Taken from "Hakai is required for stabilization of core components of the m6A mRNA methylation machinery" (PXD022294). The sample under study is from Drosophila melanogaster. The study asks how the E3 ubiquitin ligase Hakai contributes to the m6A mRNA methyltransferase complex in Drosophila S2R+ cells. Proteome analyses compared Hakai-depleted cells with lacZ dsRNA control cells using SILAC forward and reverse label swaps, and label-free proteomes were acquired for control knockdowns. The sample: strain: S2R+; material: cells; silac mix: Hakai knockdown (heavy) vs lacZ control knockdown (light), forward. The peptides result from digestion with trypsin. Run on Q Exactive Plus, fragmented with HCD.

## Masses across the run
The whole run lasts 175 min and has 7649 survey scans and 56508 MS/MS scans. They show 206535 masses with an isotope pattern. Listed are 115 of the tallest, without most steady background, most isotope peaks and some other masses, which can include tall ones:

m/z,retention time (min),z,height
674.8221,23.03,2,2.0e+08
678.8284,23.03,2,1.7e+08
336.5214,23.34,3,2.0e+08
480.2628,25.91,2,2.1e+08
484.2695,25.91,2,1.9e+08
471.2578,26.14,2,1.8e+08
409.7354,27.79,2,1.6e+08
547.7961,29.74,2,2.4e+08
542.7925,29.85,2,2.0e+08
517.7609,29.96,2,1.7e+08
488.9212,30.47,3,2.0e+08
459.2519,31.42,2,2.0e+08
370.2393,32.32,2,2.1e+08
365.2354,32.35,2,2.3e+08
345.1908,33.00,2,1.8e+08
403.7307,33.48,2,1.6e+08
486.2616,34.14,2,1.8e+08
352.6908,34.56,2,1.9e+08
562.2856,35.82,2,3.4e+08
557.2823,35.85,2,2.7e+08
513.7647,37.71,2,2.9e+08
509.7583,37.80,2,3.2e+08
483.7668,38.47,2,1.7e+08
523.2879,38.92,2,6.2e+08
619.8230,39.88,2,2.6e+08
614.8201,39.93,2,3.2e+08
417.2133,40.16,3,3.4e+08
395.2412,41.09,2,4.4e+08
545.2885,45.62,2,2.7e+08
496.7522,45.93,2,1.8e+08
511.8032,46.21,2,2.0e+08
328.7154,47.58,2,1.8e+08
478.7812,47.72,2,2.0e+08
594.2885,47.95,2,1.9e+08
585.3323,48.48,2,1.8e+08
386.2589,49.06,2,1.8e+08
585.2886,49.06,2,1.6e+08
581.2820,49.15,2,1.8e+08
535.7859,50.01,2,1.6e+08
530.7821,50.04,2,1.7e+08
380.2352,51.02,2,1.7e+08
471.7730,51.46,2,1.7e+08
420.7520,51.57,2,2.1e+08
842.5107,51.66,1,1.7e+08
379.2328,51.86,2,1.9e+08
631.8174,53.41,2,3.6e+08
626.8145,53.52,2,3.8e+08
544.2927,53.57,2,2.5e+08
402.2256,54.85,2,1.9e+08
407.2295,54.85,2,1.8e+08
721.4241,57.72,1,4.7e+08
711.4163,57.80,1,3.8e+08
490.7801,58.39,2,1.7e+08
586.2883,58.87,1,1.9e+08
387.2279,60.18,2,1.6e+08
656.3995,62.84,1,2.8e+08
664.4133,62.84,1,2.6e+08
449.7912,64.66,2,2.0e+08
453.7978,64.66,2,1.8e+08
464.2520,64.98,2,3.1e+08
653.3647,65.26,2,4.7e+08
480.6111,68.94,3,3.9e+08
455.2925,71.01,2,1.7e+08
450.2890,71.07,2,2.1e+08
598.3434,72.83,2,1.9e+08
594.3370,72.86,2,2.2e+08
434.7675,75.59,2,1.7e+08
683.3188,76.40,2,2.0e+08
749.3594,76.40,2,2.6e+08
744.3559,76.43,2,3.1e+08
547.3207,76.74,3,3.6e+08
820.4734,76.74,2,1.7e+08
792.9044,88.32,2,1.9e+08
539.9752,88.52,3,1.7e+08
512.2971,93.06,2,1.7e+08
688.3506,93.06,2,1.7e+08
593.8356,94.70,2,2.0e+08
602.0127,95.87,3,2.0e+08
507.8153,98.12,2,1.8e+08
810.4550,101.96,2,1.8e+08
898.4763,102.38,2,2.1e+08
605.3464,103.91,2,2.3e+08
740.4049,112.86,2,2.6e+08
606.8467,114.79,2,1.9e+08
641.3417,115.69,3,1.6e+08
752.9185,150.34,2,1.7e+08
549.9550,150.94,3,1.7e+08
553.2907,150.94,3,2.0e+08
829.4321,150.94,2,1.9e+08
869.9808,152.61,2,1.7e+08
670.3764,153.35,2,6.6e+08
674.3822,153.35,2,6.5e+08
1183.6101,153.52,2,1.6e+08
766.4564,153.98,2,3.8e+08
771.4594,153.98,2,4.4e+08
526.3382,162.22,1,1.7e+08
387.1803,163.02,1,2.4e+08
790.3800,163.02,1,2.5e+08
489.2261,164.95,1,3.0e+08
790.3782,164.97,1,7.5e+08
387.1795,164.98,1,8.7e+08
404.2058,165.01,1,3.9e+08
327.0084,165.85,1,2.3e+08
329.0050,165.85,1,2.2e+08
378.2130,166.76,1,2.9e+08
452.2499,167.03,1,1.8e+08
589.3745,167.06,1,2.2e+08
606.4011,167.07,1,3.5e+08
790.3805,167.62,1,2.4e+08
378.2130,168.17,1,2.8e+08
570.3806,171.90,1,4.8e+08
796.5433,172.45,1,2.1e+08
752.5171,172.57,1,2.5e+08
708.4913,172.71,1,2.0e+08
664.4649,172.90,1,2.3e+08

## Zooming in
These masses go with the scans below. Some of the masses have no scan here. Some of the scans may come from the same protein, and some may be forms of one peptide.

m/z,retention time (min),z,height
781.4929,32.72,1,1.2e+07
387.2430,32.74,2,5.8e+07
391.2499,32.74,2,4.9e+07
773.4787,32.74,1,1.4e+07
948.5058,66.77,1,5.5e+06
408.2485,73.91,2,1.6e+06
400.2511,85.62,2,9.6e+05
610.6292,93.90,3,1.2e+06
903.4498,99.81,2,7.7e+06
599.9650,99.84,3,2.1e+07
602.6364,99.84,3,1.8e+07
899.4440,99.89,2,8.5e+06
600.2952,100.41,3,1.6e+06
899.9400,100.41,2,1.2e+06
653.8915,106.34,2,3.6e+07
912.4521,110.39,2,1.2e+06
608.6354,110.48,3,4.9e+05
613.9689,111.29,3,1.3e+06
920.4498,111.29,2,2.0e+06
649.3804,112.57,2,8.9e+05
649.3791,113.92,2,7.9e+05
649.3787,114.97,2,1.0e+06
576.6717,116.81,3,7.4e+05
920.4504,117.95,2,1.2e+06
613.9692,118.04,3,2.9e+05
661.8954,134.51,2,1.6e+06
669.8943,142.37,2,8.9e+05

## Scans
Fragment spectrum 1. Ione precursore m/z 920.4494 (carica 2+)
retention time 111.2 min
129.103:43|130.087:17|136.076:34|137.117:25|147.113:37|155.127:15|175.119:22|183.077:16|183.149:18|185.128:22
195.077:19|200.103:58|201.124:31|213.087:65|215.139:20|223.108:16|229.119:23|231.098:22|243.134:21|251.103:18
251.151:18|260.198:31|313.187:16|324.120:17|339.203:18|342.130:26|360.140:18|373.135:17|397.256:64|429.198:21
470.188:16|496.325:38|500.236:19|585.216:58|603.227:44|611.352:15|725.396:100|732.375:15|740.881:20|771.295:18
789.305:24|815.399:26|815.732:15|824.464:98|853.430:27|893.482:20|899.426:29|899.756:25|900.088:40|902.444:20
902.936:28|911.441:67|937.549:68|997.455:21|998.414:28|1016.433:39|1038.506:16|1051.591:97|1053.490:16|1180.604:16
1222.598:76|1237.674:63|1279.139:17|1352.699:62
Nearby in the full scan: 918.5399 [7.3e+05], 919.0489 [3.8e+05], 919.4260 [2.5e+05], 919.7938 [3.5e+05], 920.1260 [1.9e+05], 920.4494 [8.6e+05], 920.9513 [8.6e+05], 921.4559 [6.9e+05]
What each peak is: 129.10 [y1-H2O]; 130.09 [y1-NH3]; 147.11 [y1]; 213.09 [b2-H2O]; 231.10 [b2]; 251.15 [internal HL]; 260.20 [y2]; 342.13 [b3-H2O]; 360.14 [b3]; 373.14 [internal EQD]; 397.26 [y3]; 470.19 [b4-H2O]; 496.33 [y4]; 585.22 [b5-H2O]; 603.23 [b5]; 611.35 [y5]; 725.40 [y6]; 732.38 [y12-NH3²⁺]; 740.88 [y12²⁺]; 771.30 [b6-H2O]; 789.31 [b6]; 824.46 [y7]; 911.44 [precursor-H2O²⁺]; 937.55 [y8]; 1016.43 [b8]; 1051.59 [y9]; 1237.67 [y10]; 1352.70 [y11]
Shortlist:
* [Acetyl]-TSEQDWNLVNDVHLK	high, 85%
* another sequence or form	very low, 15%
Protein: Peroxisomal multifunctional enzyme type 2 (Mfe2, Q9VXJ0)

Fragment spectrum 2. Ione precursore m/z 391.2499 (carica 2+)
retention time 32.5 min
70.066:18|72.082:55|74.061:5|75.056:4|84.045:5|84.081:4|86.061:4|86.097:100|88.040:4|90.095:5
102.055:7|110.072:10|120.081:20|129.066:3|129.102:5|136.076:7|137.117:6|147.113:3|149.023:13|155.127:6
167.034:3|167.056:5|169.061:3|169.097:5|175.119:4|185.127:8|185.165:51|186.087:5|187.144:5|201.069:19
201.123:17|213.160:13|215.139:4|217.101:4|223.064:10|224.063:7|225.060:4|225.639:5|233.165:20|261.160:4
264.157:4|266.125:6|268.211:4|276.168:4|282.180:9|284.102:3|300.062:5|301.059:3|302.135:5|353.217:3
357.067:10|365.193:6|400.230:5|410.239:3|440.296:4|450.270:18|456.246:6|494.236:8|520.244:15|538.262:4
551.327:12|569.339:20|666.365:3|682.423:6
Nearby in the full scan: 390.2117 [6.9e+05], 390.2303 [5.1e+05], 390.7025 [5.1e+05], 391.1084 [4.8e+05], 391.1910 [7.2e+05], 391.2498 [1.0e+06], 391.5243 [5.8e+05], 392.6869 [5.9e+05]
What each peak is: 72.08 [imm. V]; 74.06 [imm. T]; 84.05 [imm. E-H2O]; 86.10 [imm. L/I]; 102.06 [imm. E]; 137.12 [y1-H2O]; 155.13 [y1]; 185.13 [internal AI]; 185.17 [a2]; 213.16 [b2]; 268.21 [y2]; 276.17 [y5-H2O²⁺]; 302.14 [internal ETA]; 440.30 [y4]; 551.33 [y5-H2O]; 569.34 [y5]; 682.42 [y6]
Shortlist:
* VIETAIK[Label:13C(6)15N(2)]	moderate, 80%
* another sequence or form	very low, 20%
Protein: Peroxisomal multifunctional enzyme type 2 (Mfe2, Q9VXJ0), if the peptide is right

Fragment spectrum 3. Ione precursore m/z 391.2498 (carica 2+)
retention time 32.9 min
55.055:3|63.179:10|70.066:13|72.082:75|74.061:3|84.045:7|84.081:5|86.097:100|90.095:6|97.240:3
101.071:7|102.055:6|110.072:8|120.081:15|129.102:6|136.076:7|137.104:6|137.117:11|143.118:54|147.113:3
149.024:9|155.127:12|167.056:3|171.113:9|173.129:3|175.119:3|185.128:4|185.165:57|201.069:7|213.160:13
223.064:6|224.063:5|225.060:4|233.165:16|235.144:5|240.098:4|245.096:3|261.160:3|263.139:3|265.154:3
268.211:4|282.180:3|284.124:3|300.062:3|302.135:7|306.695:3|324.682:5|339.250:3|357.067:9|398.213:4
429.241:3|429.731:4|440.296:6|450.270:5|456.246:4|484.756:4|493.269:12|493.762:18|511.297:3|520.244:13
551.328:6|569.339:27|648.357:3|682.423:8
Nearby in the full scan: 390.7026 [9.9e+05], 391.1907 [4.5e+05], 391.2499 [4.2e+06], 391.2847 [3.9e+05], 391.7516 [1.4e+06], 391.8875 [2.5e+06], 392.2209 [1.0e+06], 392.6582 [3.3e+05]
What each peak is: 72.08 [imm. V]; 74.06 [imm. T]; 84.05 [imm. E-H2O]; 86.10 [imm. L/I]; 102.06 [imm. E]; 137.12 [y1-H2O]; 155.13 [y1]; 185.13 [internal AI]; 185.17 [a2]; 213.16 [b2]; 268.21 [y2]; 284.12 [internal ETA-H2O]; 302.14 [internal ETA]; 339.25 [y3]; 440.30 [y4]; 551.33 [y5-H2O]; 569.34 [y5]; 682.42 [y6]
Shortlist:
* VIETAIK[Label:13C(6)15N(2)]	high, 95%
Protein: Peroxisomal multifunctional enzyme type 2 (Mfe2, Q9VXJ0)

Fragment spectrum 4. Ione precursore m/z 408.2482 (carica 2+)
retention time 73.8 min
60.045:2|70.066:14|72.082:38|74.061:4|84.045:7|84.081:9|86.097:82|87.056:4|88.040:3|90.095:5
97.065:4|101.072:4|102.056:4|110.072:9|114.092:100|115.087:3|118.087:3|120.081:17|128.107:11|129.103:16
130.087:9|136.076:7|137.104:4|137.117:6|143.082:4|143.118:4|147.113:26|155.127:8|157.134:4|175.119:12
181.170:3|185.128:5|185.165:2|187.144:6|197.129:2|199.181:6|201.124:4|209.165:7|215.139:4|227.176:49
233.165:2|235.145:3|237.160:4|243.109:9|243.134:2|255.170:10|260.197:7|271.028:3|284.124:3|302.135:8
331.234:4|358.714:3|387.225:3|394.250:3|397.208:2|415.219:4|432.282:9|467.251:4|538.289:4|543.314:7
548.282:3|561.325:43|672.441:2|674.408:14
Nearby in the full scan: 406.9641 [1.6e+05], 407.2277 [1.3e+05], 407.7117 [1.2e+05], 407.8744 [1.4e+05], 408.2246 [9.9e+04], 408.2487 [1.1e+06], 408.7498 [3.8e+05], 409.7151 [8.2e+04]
What each peak is: 72.08 [imm. V]; 74.06 [imm. T]; 84.05 [imm. E-H2O]; 84.08 [imm. K-NH3]; 86.10 [imm. L/I]; 102.06 [imm. E]; 114.09 [a1]; 129.10 [y1-H2O]; 130.09 [y1-NH3]; 147.11 [y1]; 157.13 [internal AI-CO]; 185.13 [internal AI]; 215.14 [internal IE-CO]; 227.18 [a2]; 237.16 [b2-H2O]; 243.13 [internal IE]; 255.17 [b2]; 260.20 [y2]; 284.12 [internal ETA-H2O]; 302.14 [internal ETA]; 331.23 [y3]; 415.22 [internal IETA]; 432.28 [y4]; 467.25 [b4-H2O]; 538.29 [b5-H2O]; 543.31 [y5-H2O]; 561.33 [y5]; 674.41 [y6]
Shortlist:
* [Acetyl]-VIETAIK	high, 85%
* another sequence or form	very low, 15%
Protein: Peroxisomal multifunctional enzyme type 2 (Mfe2, Q9VXJ0)

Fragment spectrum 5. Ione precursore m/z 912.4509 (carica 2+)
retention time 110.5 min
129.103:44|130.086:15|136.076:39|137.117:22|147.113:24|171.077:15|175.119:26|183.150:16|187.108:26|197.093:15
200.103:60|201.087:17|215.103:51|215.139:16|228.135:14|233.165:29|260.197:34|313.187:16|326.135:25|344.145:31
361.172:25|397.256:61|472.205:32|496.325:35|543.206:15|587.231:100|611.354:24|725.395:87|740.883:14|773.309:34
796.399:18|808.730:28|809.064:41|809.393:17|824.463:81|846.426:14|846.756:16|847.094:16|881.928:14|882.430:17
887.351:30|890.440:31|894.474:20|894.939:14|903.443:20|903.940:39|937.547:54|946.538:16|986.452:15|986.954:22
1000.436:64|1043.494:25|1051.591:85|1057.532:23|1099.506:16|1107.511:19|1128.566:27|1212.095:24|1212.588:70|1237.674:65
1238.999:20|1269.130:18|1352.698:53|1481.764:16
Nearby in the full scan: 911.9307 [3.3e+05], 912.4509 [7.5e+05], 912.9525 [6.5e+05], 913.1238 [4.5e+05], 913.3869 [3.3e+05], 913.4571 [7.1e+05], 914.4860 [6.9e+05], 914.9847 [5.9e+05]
Relative to scan 1, the neutral mass is about 16.00 Da lighter. Recurring here: scan 1's y5, y6, y7, y8, y9, y10, y11 and y12²⁺. Moved by the same mass: scan 1's b2 to 215.10, b3 to 344.15, b5 to 587.23, b6 to 773.31, b8 to 1000.44.
What each peak is: 129.10 [y1-H2O]; 130.09 [y1-NH3]; 147.11 [y1]; 187.11 [a2]; 197.09 [b2-H2O]; 215.10 [b2]; 228.14 [internal NL]; 260.20 [y2]; 326.14 [b3-H2O]; 344.15 [b3]; 397.26 [y3]; 472.21 [b4]; 496.33 [y4]; 587.23 [b5]; 611.35 [y5]; 725.40 [y6]; 740.88 [y12²⁺]; 773.31 [b6]; 796.40 [y13-H2O²⁺]; 824.46 [y7]; 887.35 [b7]; 903.44 [precursor-H2O²⁺]; 903.94 [precursor-NH3²⁺]; 937.55 [y8]; 1000.44 [b8]; 1051.59 [y9]; 1099.51 [b9]; 1237.67 [y10]; 1352.70 [y11]
Shortlist:
* [Delta:H(2)C(2)]-TSEQDWNLVNDVHLK	high, 85%
* another sequence or form	very low, 15%
Protein: Peroxisomal multifunctional enzyme type 2 (Mfe2, Q9VXJ0)

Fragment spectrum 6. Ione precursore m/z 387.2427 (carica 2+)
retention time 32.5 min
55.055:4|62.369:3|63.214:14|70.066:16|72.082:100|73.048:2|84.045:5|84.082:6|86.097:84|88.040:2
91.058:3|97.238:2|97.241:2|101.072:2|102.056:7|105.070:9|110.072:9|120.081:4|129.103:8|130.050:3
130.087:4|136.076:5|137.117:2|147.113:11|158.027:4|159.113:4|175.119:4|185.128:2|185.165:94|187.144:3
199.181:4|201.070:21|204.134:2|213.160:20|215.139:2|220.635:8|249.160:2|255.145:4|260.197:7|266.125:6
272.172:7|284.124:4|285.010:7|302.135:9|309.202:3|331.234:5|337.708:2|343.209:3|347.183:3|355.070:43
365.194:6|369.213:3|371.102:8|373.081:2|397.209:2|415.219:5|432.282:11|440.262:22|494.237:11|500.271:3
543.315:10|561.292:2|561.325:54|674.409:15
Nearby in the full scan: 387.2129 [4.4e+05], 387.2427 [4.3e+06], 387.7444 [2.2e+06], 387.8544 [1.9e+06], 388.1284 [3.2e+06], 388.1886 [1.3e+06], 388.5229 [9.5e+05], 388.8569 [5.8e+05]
Compared with scan 3, the neutral mass is about 8.01 Da lighter. Recurring here: that scan's b2. Moved by the same mass: scan 3's y1 to 147.11, y2 to 260.20, y3 to 331.23, y4 to 432.28, y5 to 561.33.
What each peak is: 72.08 [imm. V]; 84.05 [imm. E-H2O]; 84.08 [imm. K-NH3]; 86.10 [imm. L/I]; 102.06 [imm. E]; 129.10 [y1-H2O]; 130.09 [y1-NH3]; 147.11 [y1]; 185.13 [internal AI]; 185.17 [a2]; 213.16 [b2]; 260.20 [y2]; 284.12 [internal ETA-H2O]; 302.14 [internal ETA]; 331.23 [y3]; 337.71 [y6²⁺]; 415.22 [internal IETA]; 432.28 [y4]; 543.32 [y5-H2O]; 561.33 [y5]; 674.41 [y6]
Shortlist:
* VIETAIK	very high, 99%
Protein: Peroxisomal multifunctional enzyme type 2 (Mfe2, Q9VXJ0)

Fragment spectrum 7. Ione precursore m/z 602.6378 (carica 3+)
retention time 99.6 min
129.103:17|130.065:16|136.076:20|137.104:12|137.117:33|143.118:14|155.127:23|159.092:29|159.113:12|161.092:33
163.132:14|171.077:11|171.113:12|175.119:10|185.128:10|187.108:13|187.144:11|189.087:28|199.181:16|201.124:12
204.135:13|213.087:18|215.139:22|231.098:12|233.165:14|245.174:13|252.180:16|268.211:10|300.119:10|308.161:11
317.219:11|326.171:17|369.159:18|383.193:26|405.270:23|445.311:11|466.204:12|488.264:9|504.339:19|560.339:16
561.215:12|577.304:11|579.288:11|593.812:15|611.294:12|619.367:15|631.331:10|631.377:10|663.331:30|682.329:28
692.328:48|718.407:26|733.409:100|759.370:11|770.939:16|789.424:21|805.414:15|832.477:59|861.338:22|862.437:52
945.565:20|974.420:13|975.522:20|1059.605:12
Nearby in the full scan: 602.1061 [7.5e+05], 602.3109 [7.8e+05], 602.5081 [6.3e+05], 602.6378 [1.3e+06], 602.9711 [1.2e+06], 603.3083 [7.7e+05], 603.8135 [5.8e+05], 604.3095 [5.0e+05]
What each peak is: 137.12 [y1-H2O]; 155.13 [y1]; 159.09 [imm. W]; 161.09 [a2]; 171.08 [b2-H2O]; 189.09 [b2]; 268.21 [y2]; 300.12 [b3-H2O]; 405.27 [y3]; 466.20 [internal NDVH]; 504.34 [y4]; 561.22 [b5]; 619.37 [y5]; 733.41 [y6]; 832.48 [y7]; 861.34 [b7]; 945.57 [y8]; 974.42 [b8]; 1059.61 [y9]
Shortlist:
* TSEQDWNLVNDVHLK[Label:13C(6)15N(2)]	very high, 99%
Protein: Peroxisomal multifunctional enzyme type 2 (Mfe2, Q9VXJ0)

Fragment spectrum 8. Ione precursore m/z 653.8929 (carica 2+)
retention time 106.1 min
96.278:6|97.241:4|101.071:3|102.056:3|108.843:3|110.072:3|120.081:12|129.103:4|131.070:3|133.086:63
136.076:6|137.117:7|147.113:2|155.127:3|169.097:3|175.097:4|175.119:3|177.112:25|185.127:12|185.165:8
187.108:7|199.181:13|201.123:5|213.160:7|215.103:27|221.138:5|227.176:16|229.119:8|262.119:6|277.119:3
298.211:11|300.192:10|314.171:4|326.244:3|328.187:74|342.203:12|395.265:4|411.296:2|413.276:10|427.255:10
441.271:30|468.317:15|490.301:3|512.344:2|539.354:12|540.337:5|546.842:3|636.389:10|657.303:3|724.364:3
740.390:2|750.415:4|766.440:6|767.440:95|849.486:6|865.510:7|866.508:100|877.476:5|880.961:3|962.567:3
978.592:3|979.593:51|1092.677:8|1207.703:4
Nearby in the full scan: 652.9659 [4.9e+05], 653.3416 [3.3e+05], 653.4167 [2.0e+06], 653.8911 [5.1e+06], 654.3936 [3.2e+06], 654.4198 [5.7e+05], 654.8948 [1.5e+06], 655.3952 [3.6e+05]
What each peak is: 185.13 [y1]; 185.17 [internal LV-CO]; 187.11 [a2]; 199.18 [internal IL-CO]; 201.12 [internal DI-CO]; 213.16 [internal LV]; 215.10 [b2]; 227.18 [internal IL]; 229.12 [internal DI]; 298.21 [y2]; 300.19 [a3]; 326.24 [internal ILV]; 328.19 [b3]; 342.20 [internal DIL]; 411.30 [y3]; 413.28 [a4]; 441.27 [b4]; 468.32 [y4]; 490.30 [y9²⁺]; 512.34 [a5]; 539.35 [y5]; 540.34 [b5]; 546.84 [y10²⁺]; 750.42 [b7-H2O]; 767.44 [y7]; 849.49 [y8-NH3]; 866.51 [y8]; 962.57 [y9-NH3]; 979.59 [y9]; 1092.68 [y10]; 1207.70 [y11]
Shortlist:
* VDILVNNAGILR[Label:13C(6)15N(4)]	very high, 99%
Protein: Peroxisomal multifunctional enzyme type 2 (Mfe2, Q9VXJ0)

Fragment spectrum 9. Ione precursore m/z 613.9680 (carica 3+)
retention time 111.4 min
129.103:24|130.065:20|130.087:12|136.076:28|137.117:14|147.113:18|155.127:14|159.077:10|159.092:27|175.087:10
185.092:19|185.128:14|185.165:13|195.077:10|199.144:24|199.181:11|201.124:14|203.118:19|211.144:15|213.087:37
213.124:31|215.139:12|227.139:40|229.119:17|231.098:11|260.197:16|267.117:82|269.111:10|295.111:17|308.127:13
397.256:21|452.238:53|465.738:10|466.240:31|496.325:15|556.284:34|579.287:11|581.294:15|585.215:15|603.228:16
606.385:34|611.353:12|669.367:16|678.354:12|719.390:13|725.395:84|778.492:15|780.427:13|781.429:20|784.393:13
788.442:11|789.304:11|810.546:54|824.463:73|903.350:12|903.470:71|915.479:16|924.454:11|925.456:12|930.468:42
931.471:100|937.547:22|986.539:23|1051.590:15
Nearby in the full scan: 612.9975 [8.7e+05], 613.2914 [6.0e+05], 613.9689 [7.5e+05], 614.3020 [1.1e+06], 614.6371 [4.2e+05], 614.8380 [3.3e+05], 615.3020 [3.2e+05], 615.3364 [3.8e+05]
The same neutral mass as scan 1, in a different charge state and at about the same time. Shared peaks include scan 1's y2, y3, y4, y5, y6, y7, y8 and y9.
What each peak is: 129.10 [y1-H2O]; 130.09 [y1-NH3]; 147.11 [y1]; 159.09 [imm. W]; 213.09 [b2-H2O]; 231.10 [b2]; 260.20 [y2]; 397.26 [y3]; 496.33 [y4]; 585.22 [b5-H2O]; 603.23 [b5]; 611.35 [y5]; 725.40 [y6]; 789.30 [b6]; 824.46 [y7]; 903.35 [b7]; 937.55 [y8]; 1051.59 [y9]
Shortlist:
* [Acetyl]-TSEQDWNLVNDVHLK	high, 90%
Protein: Peroxisomal multifunctional enzyme type 2 (Mfe2, Q9VXJ0)

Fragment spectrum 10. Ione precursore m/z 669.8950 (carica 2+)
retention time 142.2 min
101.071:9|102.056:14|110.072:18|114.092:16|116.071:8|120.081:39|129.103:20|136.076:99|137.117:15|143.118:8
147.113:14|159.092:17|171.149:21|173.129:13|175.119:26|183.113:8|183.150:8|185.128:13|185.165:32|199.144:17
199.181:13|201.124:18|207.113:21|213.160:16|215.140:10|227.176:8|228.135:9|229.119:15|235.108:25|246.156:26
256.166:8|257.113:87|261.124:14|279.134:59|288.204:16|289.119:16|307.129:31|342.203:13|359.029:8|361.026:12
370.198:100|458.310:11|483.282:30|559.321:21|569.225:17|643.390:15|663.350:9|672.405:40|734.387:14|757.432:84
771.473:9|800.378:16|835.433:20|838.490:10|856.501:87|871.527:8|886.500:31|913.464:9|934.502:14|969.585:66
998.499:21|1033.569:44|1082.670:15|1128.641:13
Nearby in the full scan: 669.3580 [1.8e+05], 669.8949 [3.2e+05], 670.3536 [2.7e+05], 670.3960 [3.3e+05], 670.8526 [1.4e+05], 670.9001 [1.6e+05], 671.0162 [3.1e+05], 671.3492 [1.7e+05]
What each peak is: 114.09 [a1]; 175.12 [y1]; 185.17 [internal LV-CO]; 199.18 [internal IL-CO]; 213.16 [internal LV]; 227.18 [internal IL]; 229.12 [a2]; 257.11 [b2]; 288.20 [y2]; 342.20 [a3]; 370.20 [b3]; 458.31 [y4]; 483.28 [b4]; 643.39 [y6]; 757.43 [y7]; 856.50 [y8]; 969.59 [y9]; 1033.57 [b10-H2O]; 1082.67 [y10]
Shortlist:
* [Acetyl]-VDILVNNAGILR	high, 85%
* another sequence or form	very low, 15%
Protein: Peroxisomal multifunctional enzyme type 2 (Mfe2, Q9VXJ0)

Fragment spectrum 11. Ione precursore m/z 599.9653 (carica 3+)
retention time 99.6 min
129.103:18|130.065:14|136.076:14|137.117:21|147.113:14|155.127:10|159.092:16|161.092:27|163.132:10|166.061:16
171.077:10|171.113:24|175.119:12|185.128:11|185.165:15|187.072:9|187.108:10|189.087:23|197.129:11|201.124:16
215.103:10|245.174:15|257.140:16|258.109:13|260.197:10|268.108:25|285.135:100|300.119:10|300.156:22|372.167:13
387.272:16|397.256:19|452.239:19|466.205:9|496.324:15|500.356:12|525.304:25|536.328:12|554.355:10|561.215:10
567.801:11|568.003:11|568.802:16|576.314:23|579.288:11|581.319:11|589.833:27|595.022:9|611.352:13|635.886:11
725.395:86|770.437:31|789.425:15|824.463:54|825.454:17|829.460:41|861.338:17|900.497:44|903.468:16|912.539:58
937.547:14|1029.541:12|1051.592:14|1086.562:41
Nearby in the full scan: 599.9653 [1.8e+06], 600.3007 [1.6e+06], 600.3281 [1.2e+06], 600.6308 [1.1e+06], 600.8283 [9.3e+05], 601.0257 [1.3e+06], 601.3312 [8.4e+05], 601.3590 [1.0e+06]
Compared with scan 7, this peptide measures about 8.02 Da lighter. The peaks in common include scan 7's b2, b5 and b7. Moved by the same mass: scan 7's y1 to 147.11, y2 to 260.20, y3 to 397.26, y4 to 496.32, y5 to 611.35.
What each peak is: 129.10 [y1-H2O]; 147.11 [y1]; 159.09 [imm. W]; 161.09 [a2]; 171.08 [b2-H2O]; 189.09 [b2]; 260.20 [y2]; 300.12 [b3-H2O]; 397.26 [y3]; 466.21 [internal NDVH]; 496.32 [y4]; 561.22 [b5]; 611.35 [y5]; 725.40 [y6]; 824.46 [y7]; 861.34 [b7]; 937.55 [y8]; 1051.59 [y9]
Shortlist:
* TSEQDWNLVNDVHLK	very high, 99%
Protein: Peroxisomal multifunctional enzyme type 2 (Mfe2, Q9VXJ0)

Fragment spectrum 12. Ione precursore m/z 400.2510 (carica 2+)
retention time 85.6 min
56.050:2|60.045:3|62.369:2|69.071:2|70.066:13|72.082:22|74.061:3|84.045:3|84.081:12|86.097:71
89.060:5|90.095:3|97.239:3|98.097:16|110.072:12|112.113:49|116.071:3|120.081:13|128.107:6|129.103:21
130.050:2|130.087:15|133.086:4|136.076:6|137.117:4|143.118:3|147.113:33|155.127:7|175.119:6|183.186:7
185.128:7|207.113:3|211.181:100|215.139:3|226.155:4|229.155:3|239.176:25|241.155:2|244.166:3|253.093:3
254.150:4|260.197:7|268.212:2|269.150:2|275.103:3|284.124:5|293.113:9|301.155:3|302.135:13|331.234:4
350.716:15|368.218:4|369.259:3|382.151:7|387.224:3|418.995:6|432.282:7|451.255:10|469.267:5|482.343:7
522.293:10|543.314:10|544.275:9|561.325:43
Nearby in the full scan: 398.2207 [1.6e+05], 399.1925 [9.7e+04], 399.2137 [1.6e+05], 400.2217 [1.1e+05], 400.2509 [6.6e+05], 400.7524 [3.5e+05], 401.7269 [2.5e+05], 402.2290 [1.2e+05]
Compared with scan 6, the neutral mass is about 26.02 Da heavier. Shared peaks include scan 6's y1, y2, y3, y4 and y5. Shifted by that mass: scan 6's b2 to 239.18.
What each peak is: 72.08 [imm. V]; 74.06 [imm. T]; 84.05 [imm. E-H2O]; 84.08 [imm. K-NH3]; 86.10 [imm. L/I]; 98.10 [a1]; 129.10 [y1-H2O]; 130.09 [y1-NH3]; 147.11 [y1]; 185.13 [internal AI]; 211.18 [a2]; 239.18 [b2]; 260.20 [y2]; 284.12 [internal ETA-H2O]; 302.14 [internal ETA]; 331.23 [y3]; 368.22 [b3]; 432.28 [y4]; 451.26 [b4-H2O]; 469.27 [b4]; 522.29 [b5-H2O]; 543.31 [y5-H2O]; 561.33 [y5]
Shortlist:
* [Delta:H(2)C(2)]-VIETAIK	high, 85%
* another sequence or form	very low, 15%
Protein: Peroxisomal multifunctional enzyme type 2 (Mfe2, Q9VXJ0)

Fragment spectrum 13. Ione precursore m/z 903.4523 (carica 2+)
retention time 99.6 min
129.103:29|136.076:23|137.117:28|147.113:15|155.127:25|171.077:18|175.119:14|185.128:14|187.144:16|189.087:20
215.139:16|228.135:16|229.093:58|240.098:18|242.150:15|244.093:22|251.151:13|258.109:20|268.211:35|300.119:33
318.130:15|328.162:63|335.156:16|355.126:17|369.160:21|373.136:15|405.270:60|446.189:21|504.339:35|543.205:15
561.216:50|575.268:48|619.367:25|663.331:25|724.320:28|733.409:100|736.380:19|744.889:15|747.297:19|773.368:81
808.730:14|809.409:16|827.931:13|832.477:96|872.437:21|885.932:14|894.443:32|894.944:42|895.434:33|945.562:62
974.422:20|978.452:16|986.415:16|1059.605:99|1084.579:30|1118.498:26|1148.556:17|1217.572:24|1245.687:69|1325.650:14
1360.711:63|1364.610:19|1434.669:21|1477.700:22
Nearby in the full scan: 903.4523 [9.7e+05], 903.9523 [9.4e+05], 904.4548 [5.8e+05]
The same neutral mass as scan 7, at another charge and at about the same time. Recurring here: that scan's y2, y3, y4, y5, y6, y7, y8 and y9.
What each peak is: 137.12 [y1-H2O]; 155.13 [y1]; 171.08 [b2-H2O]; 189.09 [b2]; 228.14 [internal NL]; 240.10 [internal EQ-H2O]; 244.09 [internal QD]; 251.15 [internal HL]; 258.11 [internal EQ]; 268.21 [y2]; 300.12 [b3-H2O]; 318.13 [b3]; 355.13 [internal EQD-H2O]; 373.14 [internal EQD]; 405.27 [y3]; 446.19 [b4]; 504.34 [y4]; 543.21 [b5-H2O]; 561.22 [b5]; 619.37 [y5]; 733.41 [y6]; 736.38 [y12-NH3²⁺]; 744.89 [y12²⁺]; 747.30 [b6]; 809.41 [y13²⁺]; 832.48 [y7]; 894.44 [precursor-H2O²⁺]; 894.94 [precursor-NH3²⁺]; 945.56 [y8]; 974.42 [b8]; 1059.61 [y9]; 1245.69 [y10]; 1360.71 [y11]
Shortlist:
* TSEQDWNLVNDVHLK[Label:13C(6)15N(2)]	very high, 99%
Protein: Peroxisomal multifunctional enzyme type 2 (Mfe2, Q9VXJ0)

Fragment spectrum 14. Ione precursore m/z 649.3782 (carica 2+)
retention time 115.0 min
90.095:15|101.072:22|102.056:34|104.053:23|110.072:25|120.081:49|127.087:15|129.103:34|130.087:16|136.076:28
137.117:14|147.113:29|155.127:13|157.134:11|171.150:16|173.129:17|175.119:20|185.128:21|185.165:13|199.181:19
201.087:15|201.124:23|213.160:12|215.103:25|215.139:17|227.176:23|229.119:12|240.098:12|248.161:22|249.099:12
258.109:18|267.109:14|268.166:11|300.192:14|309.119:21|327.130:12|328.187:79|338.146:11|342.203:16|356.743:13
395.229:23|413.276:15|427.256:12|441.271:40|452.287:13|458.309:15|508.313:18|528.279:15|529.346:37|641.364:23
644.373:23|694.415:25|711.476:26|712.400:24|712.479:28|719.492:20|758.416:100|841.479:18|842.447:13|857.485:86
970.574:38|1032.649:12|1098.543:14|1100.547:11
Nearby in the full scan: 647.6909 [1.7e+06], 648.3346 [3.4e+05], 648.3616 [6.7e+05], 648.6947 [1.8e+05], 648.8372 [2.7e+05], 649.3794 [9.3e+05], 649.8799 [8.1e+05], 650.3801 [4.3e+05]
Against scan 8, the neutral mass is about 9.03 Da lighter. The peaks in common include scan 8's b2, b3 and b4. Shifted by that mass: that scan's y7 to 758.42, y8 to 857.49, y9 to 970.57.
What each peak is: 175.12 [y1]; 215.10 [b2]; 300.19 [a3]; 328.19 [b3]; 342.20 [internal DIL]; 413.28 [a4]; 441.27 [b4]; 458.31 [y4]; 529.35 [y5]; 644.37 [y6]; 758.42 [y7]; 857.49 [y8]; 970.57 [y9]
Shortlist:
* VDILVNN[Deamidated]AGILR	very high, 98%
Protein: Peroxisomal multifunctional enzyme type 2 (Mfe2, Q9VXJ0)

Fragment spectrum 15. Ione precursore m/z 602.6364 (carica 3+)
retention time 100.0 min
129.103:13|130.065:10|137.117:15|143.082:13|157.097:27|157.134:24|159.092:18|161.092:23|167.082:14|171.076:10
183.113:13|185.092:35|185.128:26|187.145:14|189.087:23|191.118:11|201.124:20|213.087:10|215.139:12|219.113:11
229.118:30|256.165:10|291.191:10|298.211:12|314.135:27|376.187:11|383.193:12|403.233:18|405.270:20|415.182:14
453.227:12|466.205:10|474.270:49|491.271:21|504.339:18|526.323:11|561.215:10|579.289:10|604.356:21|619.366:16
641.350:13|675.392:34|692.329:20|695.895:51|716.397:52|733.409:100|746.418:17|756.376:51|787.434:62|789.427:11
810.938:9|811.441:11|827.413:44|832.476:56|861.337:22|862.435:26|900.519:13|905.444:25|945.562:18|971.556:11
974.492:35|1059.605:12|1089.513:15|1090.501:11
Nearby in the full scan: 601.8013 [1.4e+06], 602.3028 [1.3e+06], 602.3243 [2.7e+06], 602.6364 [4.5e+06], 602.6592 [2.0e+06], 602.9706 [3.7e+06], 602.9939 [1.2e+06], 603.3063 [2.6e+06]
The same neutral mass as scan 13, at another charge and at about the same time. The peaks in common include that scan's b5, y3, y4, y5, y6, y7, y8 and y9.
What each peak is: 137.12 [y1-H2O]; 159.09 [imm. W]; 161.09 [a2]; 171.08 [b2-H2O]; 189.09 [b2]; 405.27 [y3]; 466.21 [internal NDVH]; 504.34 [y4]; 561.22 [b5]; 619.37 [y5]; 733.41 [y6]; 832.48 [y7]; 861.34 [b7]; 945.56 [y8]; 1059.61 [y9]
Shortlist:
* TSEQDWNLVNDVHLK[Label:13C(6)15N(2)]	very high, 99%
Protein: Peroxisomal multifunctional enzyme type 2 (Mfe2, Q9VXJ0)

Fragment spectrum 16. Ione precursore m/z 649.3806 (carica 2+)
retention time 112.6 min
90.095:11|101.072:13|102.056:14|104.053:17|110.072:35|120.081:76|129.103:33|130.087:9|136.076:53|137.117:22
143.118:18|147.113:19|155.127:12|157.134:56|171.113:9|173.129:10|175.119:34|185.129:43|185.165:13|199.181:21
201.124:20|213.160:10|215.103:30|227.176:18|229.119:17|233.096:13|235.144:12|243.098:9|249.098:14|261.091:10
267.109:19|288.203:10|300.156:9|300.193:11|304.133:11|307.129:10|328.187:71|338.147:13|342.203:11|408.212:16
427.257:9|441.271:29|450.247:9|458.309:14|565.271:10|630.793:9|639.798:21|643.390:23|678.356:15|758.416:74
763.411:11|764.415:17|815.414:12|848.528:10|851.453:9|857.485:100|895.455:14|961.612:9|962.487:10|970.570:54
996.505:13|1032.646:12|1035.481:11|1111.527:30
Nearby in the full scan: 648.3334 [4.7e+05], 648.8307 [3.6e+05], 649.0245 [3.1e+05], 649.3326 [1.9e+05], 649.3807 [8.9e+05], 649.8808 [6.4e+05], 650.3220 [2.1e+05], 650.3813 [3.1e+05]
Same precursor as scan 14, but 2 min earlier. A modification may sit on another residue here, which would move the fragments between the two sites. Recurring here: that scan's b2, b3, b4, y1, y4, y7, y8 and y9.
What each peak is: 175.12 [y1]; 215.10 [b2]; 288.20 [y2]; 300.19 [a3]; 328.19 [b3]; 342.20 [internal DIL]; 441.27 [b4]; 458.31 [y4]; 643.39 [y6]; 758.42 [y7]; 857.49 [y8]; 970.57 [y9]
Shortlist:
* VDILVN[Deamidated]NAGILR	very high, 98%
Protein: Peroxisomal multifunctional enzyme type 2 (Mfe2, Q9VXJ0)

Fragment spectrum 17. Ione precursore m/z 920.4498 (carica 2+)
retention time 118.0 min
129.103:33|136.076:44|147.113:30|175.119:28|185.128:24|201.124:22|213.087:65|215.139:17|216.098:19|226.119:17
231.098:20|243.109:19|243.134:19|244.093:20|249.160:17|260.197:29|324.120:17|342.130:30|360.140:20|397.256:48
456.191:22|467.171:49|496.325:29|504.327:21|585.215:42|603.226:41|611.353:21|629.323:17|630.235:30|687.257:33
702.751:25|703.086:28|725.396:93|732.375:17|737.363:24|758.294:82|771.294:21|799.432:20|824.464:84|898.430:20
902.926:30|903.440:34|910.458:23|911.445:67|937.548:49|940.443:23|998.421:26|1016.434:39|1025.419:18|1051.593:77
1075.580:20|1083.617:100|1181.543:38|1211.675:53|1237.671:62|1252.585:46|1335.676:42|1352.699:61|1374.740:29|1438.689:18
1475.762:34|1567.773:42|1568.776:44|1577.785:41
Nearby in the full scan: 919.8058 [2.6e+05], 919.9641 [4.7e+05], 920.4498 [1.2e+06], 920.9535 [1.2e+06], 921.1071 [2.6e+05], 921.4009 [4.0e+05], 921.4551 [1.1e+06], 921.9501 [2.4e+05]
The same precursor as scan 1, but 7 min later. Shared peaks include scan 1's y4, y5, y6, y7, y8, y9, y10 and y11.
What each peak is: 129.10 [y1-H2O]; 147.11 [y1]; 213.09 [b2-H2O]; 216.10 [internal QD-CO]; 231.10 [b2]; 244.09 [internal QD]; 260.20 [y2]; 342.13 [b3-H2O]; 360.14 [b3]; 397.26 [y3]; 496.33 [y4]; 585.22 [b5-H2O]; 603.23 [b5]; 611.35 [y5]; 725.40 [y6]; 732.38 [y12-NH3²⁺]; 771.29 [b6-H2O]; 824.46 [y7]; 911.45 [precursor-H2O²⁺]; 937.55 [y8]; 998.42 [b8-H2O]; 1016.43 [b8]; 1051.59 [y9]; 1237.67 [y10]; 1335.68 [y11-NH3]; 1352.70 [y11]
Shortlist:
* [Acetyl]-TSEQDWNLVNDVHLK	high, 85%
* another sequence or form	very low, 15%
Protein: Peroxisomal multifunctional enzyme type 2 (Mfe2, Q9VXJ0)

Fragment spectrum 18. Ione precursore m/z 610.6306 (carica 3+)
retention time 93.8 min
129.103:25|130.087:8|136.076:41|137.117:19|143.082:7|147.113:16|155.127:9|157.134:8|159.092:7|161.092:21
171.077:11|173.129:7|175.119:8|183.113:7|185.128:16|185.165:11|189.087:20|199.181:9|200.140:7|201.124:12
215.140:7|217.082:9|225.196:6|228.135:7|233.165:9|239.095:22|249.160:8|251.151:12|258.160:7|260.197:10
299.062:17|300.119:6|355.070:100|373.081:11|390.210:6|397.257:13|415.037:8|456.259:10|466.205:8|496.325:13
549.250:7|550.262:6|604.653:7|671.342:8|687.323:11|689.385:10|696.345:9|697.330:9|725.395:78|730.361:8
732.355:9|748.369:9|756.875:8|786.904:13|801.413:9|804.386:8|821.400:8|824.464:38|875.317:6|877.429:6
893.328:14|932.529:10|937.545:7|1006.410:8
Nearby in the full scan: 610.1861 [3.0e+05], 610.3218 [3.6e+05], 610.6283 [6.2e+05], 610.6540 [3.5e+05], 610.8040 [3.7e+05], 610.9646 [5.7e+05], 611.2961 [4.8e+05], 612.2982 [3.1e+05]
Compared with scan 11, this peptide measures about 32.00 Da heavier. Recurring here: scan 11's b2, y1, y2, y3, y4, y6, y7 and y8. Moved by the same mass: scan 11's b7 to 893.33.
What each peak is: 129.10 [y1-H2O]; 130.09 [y1-NH3]; 147.11 [y1]; 159.09 [imm. W]; 161.09 [a2]; 171.08 [b2-H2O]; 189.09 [b2]; 260.20 [y2]; 300.12 [b3-H2O]; 397.26 [y3]; 466.21 [internal NDVH]; 496.33 [y4]; 725.40 [y6]; 748.37 [y12-NH3²⁺]; 756.88 [y12²⁺]; 821.40 [y13²⁺]; 824.46 [y7]; 875.32 [b7-H2O]; 893.33 [b7]; 937.55 [y8]; 1006.41 [b8]
Shortlist:
* TSEQDW[Dioxidation]NLVNDVHLK	high, 85%
* another sequence or form	very low, 15%
Protein: Peroxisomal multifunctional enzyme type 2 (Mfe2, Q9VXJ0)

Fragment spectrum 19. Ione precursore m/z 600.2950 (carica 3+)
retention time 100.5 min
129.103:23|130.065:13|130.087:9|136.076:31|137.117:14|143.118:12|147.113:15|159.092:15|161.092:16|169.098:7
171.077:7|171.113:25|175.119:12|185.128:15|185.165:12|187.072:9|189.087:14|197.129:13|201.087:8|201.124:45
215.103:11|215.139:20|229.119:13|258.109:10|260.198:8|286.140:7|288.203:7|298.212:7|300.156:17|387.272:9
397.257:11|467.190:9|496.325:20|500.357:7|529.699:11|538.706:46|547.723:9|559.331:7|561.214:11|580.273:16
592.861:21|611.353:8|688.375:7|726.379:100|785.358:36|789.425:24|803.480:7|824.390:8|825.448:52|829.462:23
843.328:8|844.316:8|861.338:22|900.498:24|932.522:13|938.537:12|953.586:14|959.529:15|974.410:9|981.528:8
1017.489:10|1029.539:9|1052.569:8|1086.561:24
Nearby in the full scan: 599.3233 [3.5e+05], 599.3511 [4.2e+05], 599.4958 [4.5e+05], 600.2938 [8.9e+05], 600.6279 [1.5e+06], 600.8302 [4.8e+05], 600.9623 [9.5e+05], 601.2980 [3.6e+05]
Against scan 11, this peptide measures about 0.99 Da heavier. Shared peaks include scan 11's b2, b5, b7, y1, y2, y3, y4 and y5. Shifted by that mass: that scan's y6 to 726.38, y7 to 825.45, y8 to 938.54, y9 to 1052.57.
What each peak is: 129.10 [y1-H2O]; 130.09 [y1-NH3]; 147.11 [y1]; 159.09 [imm. W]; 161.09 [a2]; 171.08 [b2-H2O]; 189.09 [b2]; 260.20 [y2]; 397.26 [y3]; 467.19 [internal N[Deamidated]DVH]; 496.33 [y4]; 561.21 [b5]; 611.35 [y5]; 726.38 [y6]; 825.45 [y7]; 843.33 [b7-H2O]; 844.32 [b7-NH3]; 861.34 [b7]; 938.54 [y8]; 1052.57 [y9]
Shortlist:
* TSEQDWNLVN[Deamidated]DVHLK	very high, 99%
Protein: Peroxisomal multifunctional enzyme type 2 (Mfe2, Q9VXJ0)

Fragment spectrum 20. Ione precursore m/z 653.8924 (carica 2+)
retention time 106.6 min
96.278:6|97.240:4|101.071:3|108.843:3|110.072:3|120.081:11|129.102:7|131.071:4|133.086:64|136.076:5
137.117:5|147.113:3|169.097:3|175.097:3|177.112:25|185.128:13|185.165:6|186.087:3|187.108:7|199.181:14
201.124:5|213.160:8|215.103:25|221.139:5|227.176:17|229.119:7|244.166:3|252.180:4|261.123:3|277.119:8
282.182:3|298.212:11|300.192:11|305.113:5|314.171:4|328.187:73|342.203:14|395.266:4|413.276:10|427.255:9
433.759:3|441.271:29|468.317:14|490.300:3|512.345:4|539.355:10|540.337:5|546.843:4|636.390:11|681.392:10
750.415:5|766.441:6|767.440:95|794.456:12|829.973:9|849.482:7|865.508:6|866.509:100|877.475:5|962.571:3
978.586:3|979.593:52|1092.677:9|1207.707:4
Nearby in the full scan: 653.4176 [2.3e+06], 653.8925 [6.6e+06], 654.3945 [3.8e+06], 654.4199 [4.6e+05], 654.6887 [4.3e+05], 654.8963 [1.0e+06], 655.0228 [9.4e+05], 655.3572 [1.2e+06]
Same precursor as scan 8 and at about the same time. Recurring here: that scan's y5, y7, y8, y9, y9²⁺, y10, y10²⁺ and y11.
What each peak is: 185.13 [y1]; 185.17 [internal LV-CO]; 186.09 [internal NA]; 187.11 [a2]; 199.18 [internal IL-CO]; 201.12 [internal DI-CO]; 213.16 [internal LV]; 215.10 [b2]; 227.18 [internal IL]; 229.12 [internal DI]; 298.21 [y2]; 300.19 [a3]; 328.19 [b3]; 342.20 [internal DIL]; 413.28 [a4]; 433.76 [y8²⁺]; 441.27 [b4]; 468.32 [y4]; 490.30 [y9²⁺]; 512.35 [a5]; 539.36 [y5]; 540.34 [b5]; 546.84 [y10²⁺]; 750.42 [b7-H2O]; 767.44 [y7]; 849.48 [y8-NH3]; 866.51 [y8]; 962.57 [y9-NH3]; 979.59 [y9]; 1092.68 [y10]; 1207.71 [y11]
Shortlist:
* VDILVNNAGILR[Label:13C(6)15N(4)]	very high, 99%
Protein: Peroxisomal multifunctional enzyme type 2 (Mfe2, Q9VXJ0)

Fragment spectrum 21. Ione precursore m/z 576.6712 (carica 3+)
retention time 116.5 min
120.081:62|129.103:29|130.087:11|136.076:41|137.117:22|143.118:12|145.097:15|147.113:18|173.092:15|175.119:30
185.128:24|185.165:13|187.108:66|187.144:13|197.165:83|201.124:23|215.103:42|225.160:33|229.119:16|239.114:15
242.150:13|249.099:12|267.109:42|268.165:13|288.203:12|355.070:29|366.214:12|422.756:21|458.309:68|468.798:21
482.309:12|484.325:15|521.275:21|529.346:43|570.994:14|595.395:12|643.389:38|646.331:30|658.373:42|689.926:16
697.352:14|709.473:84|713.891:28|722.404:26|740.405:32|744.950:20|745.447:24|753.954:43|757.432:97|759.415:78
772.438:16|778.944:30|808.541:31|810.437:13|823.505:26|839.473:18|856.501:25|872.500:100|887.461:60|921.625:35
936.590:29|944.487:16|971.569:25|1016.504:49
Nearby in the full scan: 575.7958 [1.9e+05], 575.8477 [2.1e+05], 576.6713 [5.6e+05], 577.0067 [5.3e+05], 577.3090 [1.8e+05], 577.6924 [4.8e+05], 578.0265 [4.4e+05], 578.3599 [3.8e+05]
Compared with scan 10, the neutral mass is about 389.22 Da heavier. Recurring here: that scan's y1, y2, y4, y6, y7 and y8. Moved by the same mass: scan 10's b2 to 646.33 (b6 here), b3 to 759.42 (b7 here), b4 to 872.50 (b8 here).
What each peak is: 120.08 [imm. F]; 175.12 [y1]; 242.15 [internal AGI]; 288.20 [y2]; 458.31 [y4]; 529.35 [y5]; 570.99 [precursor-NH3³⁺]; 643.39 [y6]; 646.33 [b6]; 740.41 [y7-NH3]; 757.43 [y7]; 759.42 [b7]; 839.47 [y8-NH3]; 856.50 [y8]; 872.50 [b8]; 971.57 [b9]
Shortlist:
* AFGRVDILVNNAGILR	very high, 99%
Protein: Peroxisomal multifunctional enzyme type 2 (Mfe2, Q9VXJ0)

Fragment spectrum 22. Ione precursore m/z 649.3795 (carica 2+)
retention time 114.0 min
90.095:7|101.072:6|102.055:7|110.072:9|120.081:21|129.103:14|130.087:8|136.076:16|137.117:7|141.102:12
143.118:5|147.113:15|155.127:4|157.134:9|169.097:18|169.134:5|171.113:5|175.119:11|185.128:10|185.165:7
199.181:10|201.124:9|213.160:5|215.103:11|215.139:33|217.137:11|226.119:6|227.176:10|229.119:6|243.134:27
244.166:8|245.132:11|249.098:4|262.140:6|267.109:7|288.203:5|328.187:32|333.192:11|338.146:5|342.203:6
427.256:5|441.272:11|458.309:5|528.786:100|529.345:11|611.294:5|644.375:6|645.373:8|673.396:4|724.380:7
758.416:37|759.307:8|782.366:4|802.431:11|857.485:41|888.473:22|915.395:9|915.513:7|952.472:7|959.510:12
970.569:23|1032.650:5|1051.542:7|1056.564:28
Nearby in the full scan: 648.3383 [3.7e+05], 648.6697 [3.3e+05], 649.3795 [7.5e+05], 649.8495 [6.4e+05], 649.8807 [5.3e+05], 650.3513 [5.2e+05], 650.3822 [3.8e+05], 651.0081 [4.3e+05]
Same precursor as scan 16. A modification may sit on another residue here, which would move the fragments between the two sites. The peaks in common include that scan's b3, b4, y1, y2, y4, y7, y8 and y9.
What each peak is: 175.12 [y1]; 215.10 [b2]; 288.20 [y2]; 328.19 [b3]; 342.20 [internal DIL]; 441.27 [b4]; 458.31 [y4]; 529.35 [y5]; 644.38 [y6]; 758.42 [y7]; 857.49 [y8]; 970.57 [y9]
Shortlist:
* VDILVNN[Deamidated]AGILR	high, 95%
Protein: Peroxisomal multifunctional enzyme type 2 (Mfe2, Q9VXJ0)

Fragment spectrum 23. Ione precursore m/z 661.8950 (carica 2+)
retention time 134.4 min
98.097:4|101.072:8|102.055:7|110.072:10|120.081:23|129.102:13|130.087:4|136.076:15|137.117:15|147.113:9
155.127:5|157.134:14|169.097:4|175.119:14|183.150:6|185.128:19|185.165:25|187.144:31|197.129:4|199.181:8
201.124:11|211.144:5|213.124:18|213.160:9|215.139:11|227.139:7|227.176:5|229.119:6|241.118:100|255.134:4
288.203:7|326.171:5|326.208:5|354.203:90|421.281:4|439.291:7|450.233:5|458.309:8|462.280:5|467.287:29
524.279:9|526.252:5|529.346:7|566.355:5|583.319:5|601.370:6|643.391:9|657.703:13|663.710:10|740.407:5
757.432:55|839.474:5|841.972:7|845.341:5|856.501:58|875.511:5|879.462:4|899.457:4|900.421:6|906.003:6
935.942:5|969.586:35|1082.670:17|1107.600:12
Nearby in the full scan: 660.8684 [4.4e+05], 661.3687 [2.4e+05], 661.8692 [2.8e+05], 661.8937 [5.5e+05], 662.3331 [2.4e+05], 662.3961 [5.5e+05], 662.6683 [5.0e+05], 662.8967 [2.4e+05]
Compared with scan 10, the neutral mass is about 16.00 Da lighter. Recurring here: scan 10's y1, y2, y4, y6, y7, y8, y9 and y10. Shifted by that mass: that scan's b2 to 241.12, b3 to 354.20, b4 to 467.29.
What each peak is: 98.10 [a1]; 175.12 [y1]; 185.17 [internal LV-CO]; 199.18 [internal IL-CO]; 201.12 [internal DI-CO]; 213.12 [a2]; 213.16 [internal LV]; 227.18 [internal IL]; 229.12 [internal DI]; 241.12 [b2]; 288.20 [y2]; 326.21 [a3]; 354.20 [b3]; 439.29 [a4]; 458.31 [y4]; 467.29 [b4]; 529.35 [y5]; 566.36 [b5]; 643.39 [y6]; 740.41 [y7-NH3]; 757.43 [y7]; 839.47 [y8-NH3]; 856.50 [y8]; 969.59 [y9]; 1082.67 [y10]
Shortlist:
* [Delta:H(2)C(2)]-VDILVNNAGILR	high, 85%
* another sequence or form	very low, 15%
Protein: Peroxisomal multifunctional enzyme type 2 (Mfe2, Q9VXJ0)

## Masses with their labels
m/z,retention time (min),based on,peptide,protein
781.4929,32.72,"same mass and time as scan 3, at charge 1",VIETAIK[Label:13C(6)15N(2)],Mfe2
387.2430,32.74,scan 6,VIETAIK,Mfe2
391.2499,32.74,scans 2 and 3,VIETAIK[Label:13C(6)15N(2)],Mfe2
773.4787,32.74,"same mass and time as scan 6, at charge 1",VIETAIK,Mfe2
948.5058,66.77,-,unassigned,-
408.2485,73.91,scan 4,[Acetyl]-VIETAIK,Mfe2
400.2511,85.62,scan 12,[Delta:H(2)C(2)]-VIETAIK,Mfe2
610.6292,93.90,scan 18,TSEQDW[Dioxidation]NLVNDVHLK,Mfe2
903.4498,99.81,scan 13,TSEQDWNLVNDVHLK[Label:13C(6)15N(2)],Mfe2
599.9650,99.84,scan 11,TSEQDWNLVNDVHLK,Mfe2
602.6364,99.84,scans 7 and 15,TSEQDWNLVNDVHLK[Label:13C(6)15N(2)],Mfe2
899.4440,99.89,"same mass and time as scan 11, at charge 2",TSEQDWNLVNDVHLK,Mfe2
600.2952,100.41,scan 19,TSEQDWNLVN[Deamidated]DVHLK,Mfe2
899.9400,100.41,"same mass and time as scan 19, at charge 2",TSEQDWNLVN[Deamidated]DVHLK,Mfe2
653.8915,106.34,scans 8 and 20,VDILVNNAGILR[Label:13C(6)15N(4)],Mfe2
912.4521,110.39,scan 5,[Delta:H(2)C(2)]-TSEQDWNLVNDVHLK,Mfe2
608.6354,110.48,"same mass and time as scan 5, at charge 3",[Delta:H(2)C(2)]-TSEQDWNLVNDVHLK,Mfe2
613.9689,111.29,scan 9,[Acetyl]-TSEQDWNLVNDVHLK,Mfe2
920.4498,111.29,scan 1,[Acetyl]-TSEQDWNLVNDVHLK,Mfe2
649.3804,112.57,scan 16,VDILVN[Deamidated]NAGILR,Mfe2
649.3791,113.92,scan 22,VDILVNN[Deamidated]AGILR,Mfe2
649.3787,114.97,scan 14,VDILVNN[Deamidated]AGILR,Mfe2
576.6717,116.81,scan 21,AFGRVDILVNNAGILR,Mfe2
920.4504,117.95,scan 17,[Acetyl]-TSEQDWNLVNDVHLK,Mfe2
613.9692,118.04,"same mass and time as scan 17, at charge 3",[Acetyl]-TSEQDWNLVNDVHLK,Mfe2
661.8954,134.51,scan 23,[Delta:H(2)C(2)]-VDILVNNAGILR,Mfe2
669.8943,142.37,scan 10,[Acetyl]-VDILVNNAGILR,Mfe2

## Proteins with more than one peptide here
- Scans 1, 3, 4, 5, 6, 7, 8, 9, 10, 11, 12, 13, 14, 15, 16, 17, 18, 19, 20, 21, 22 and 23: 4 peptides of Peroxisomal multifunctional enzyme type 2 (Mfe2, Q9VXJ0). These scans cover residues 85-107 and 114-128 of its 598 residues. Scan 2 may belong here too.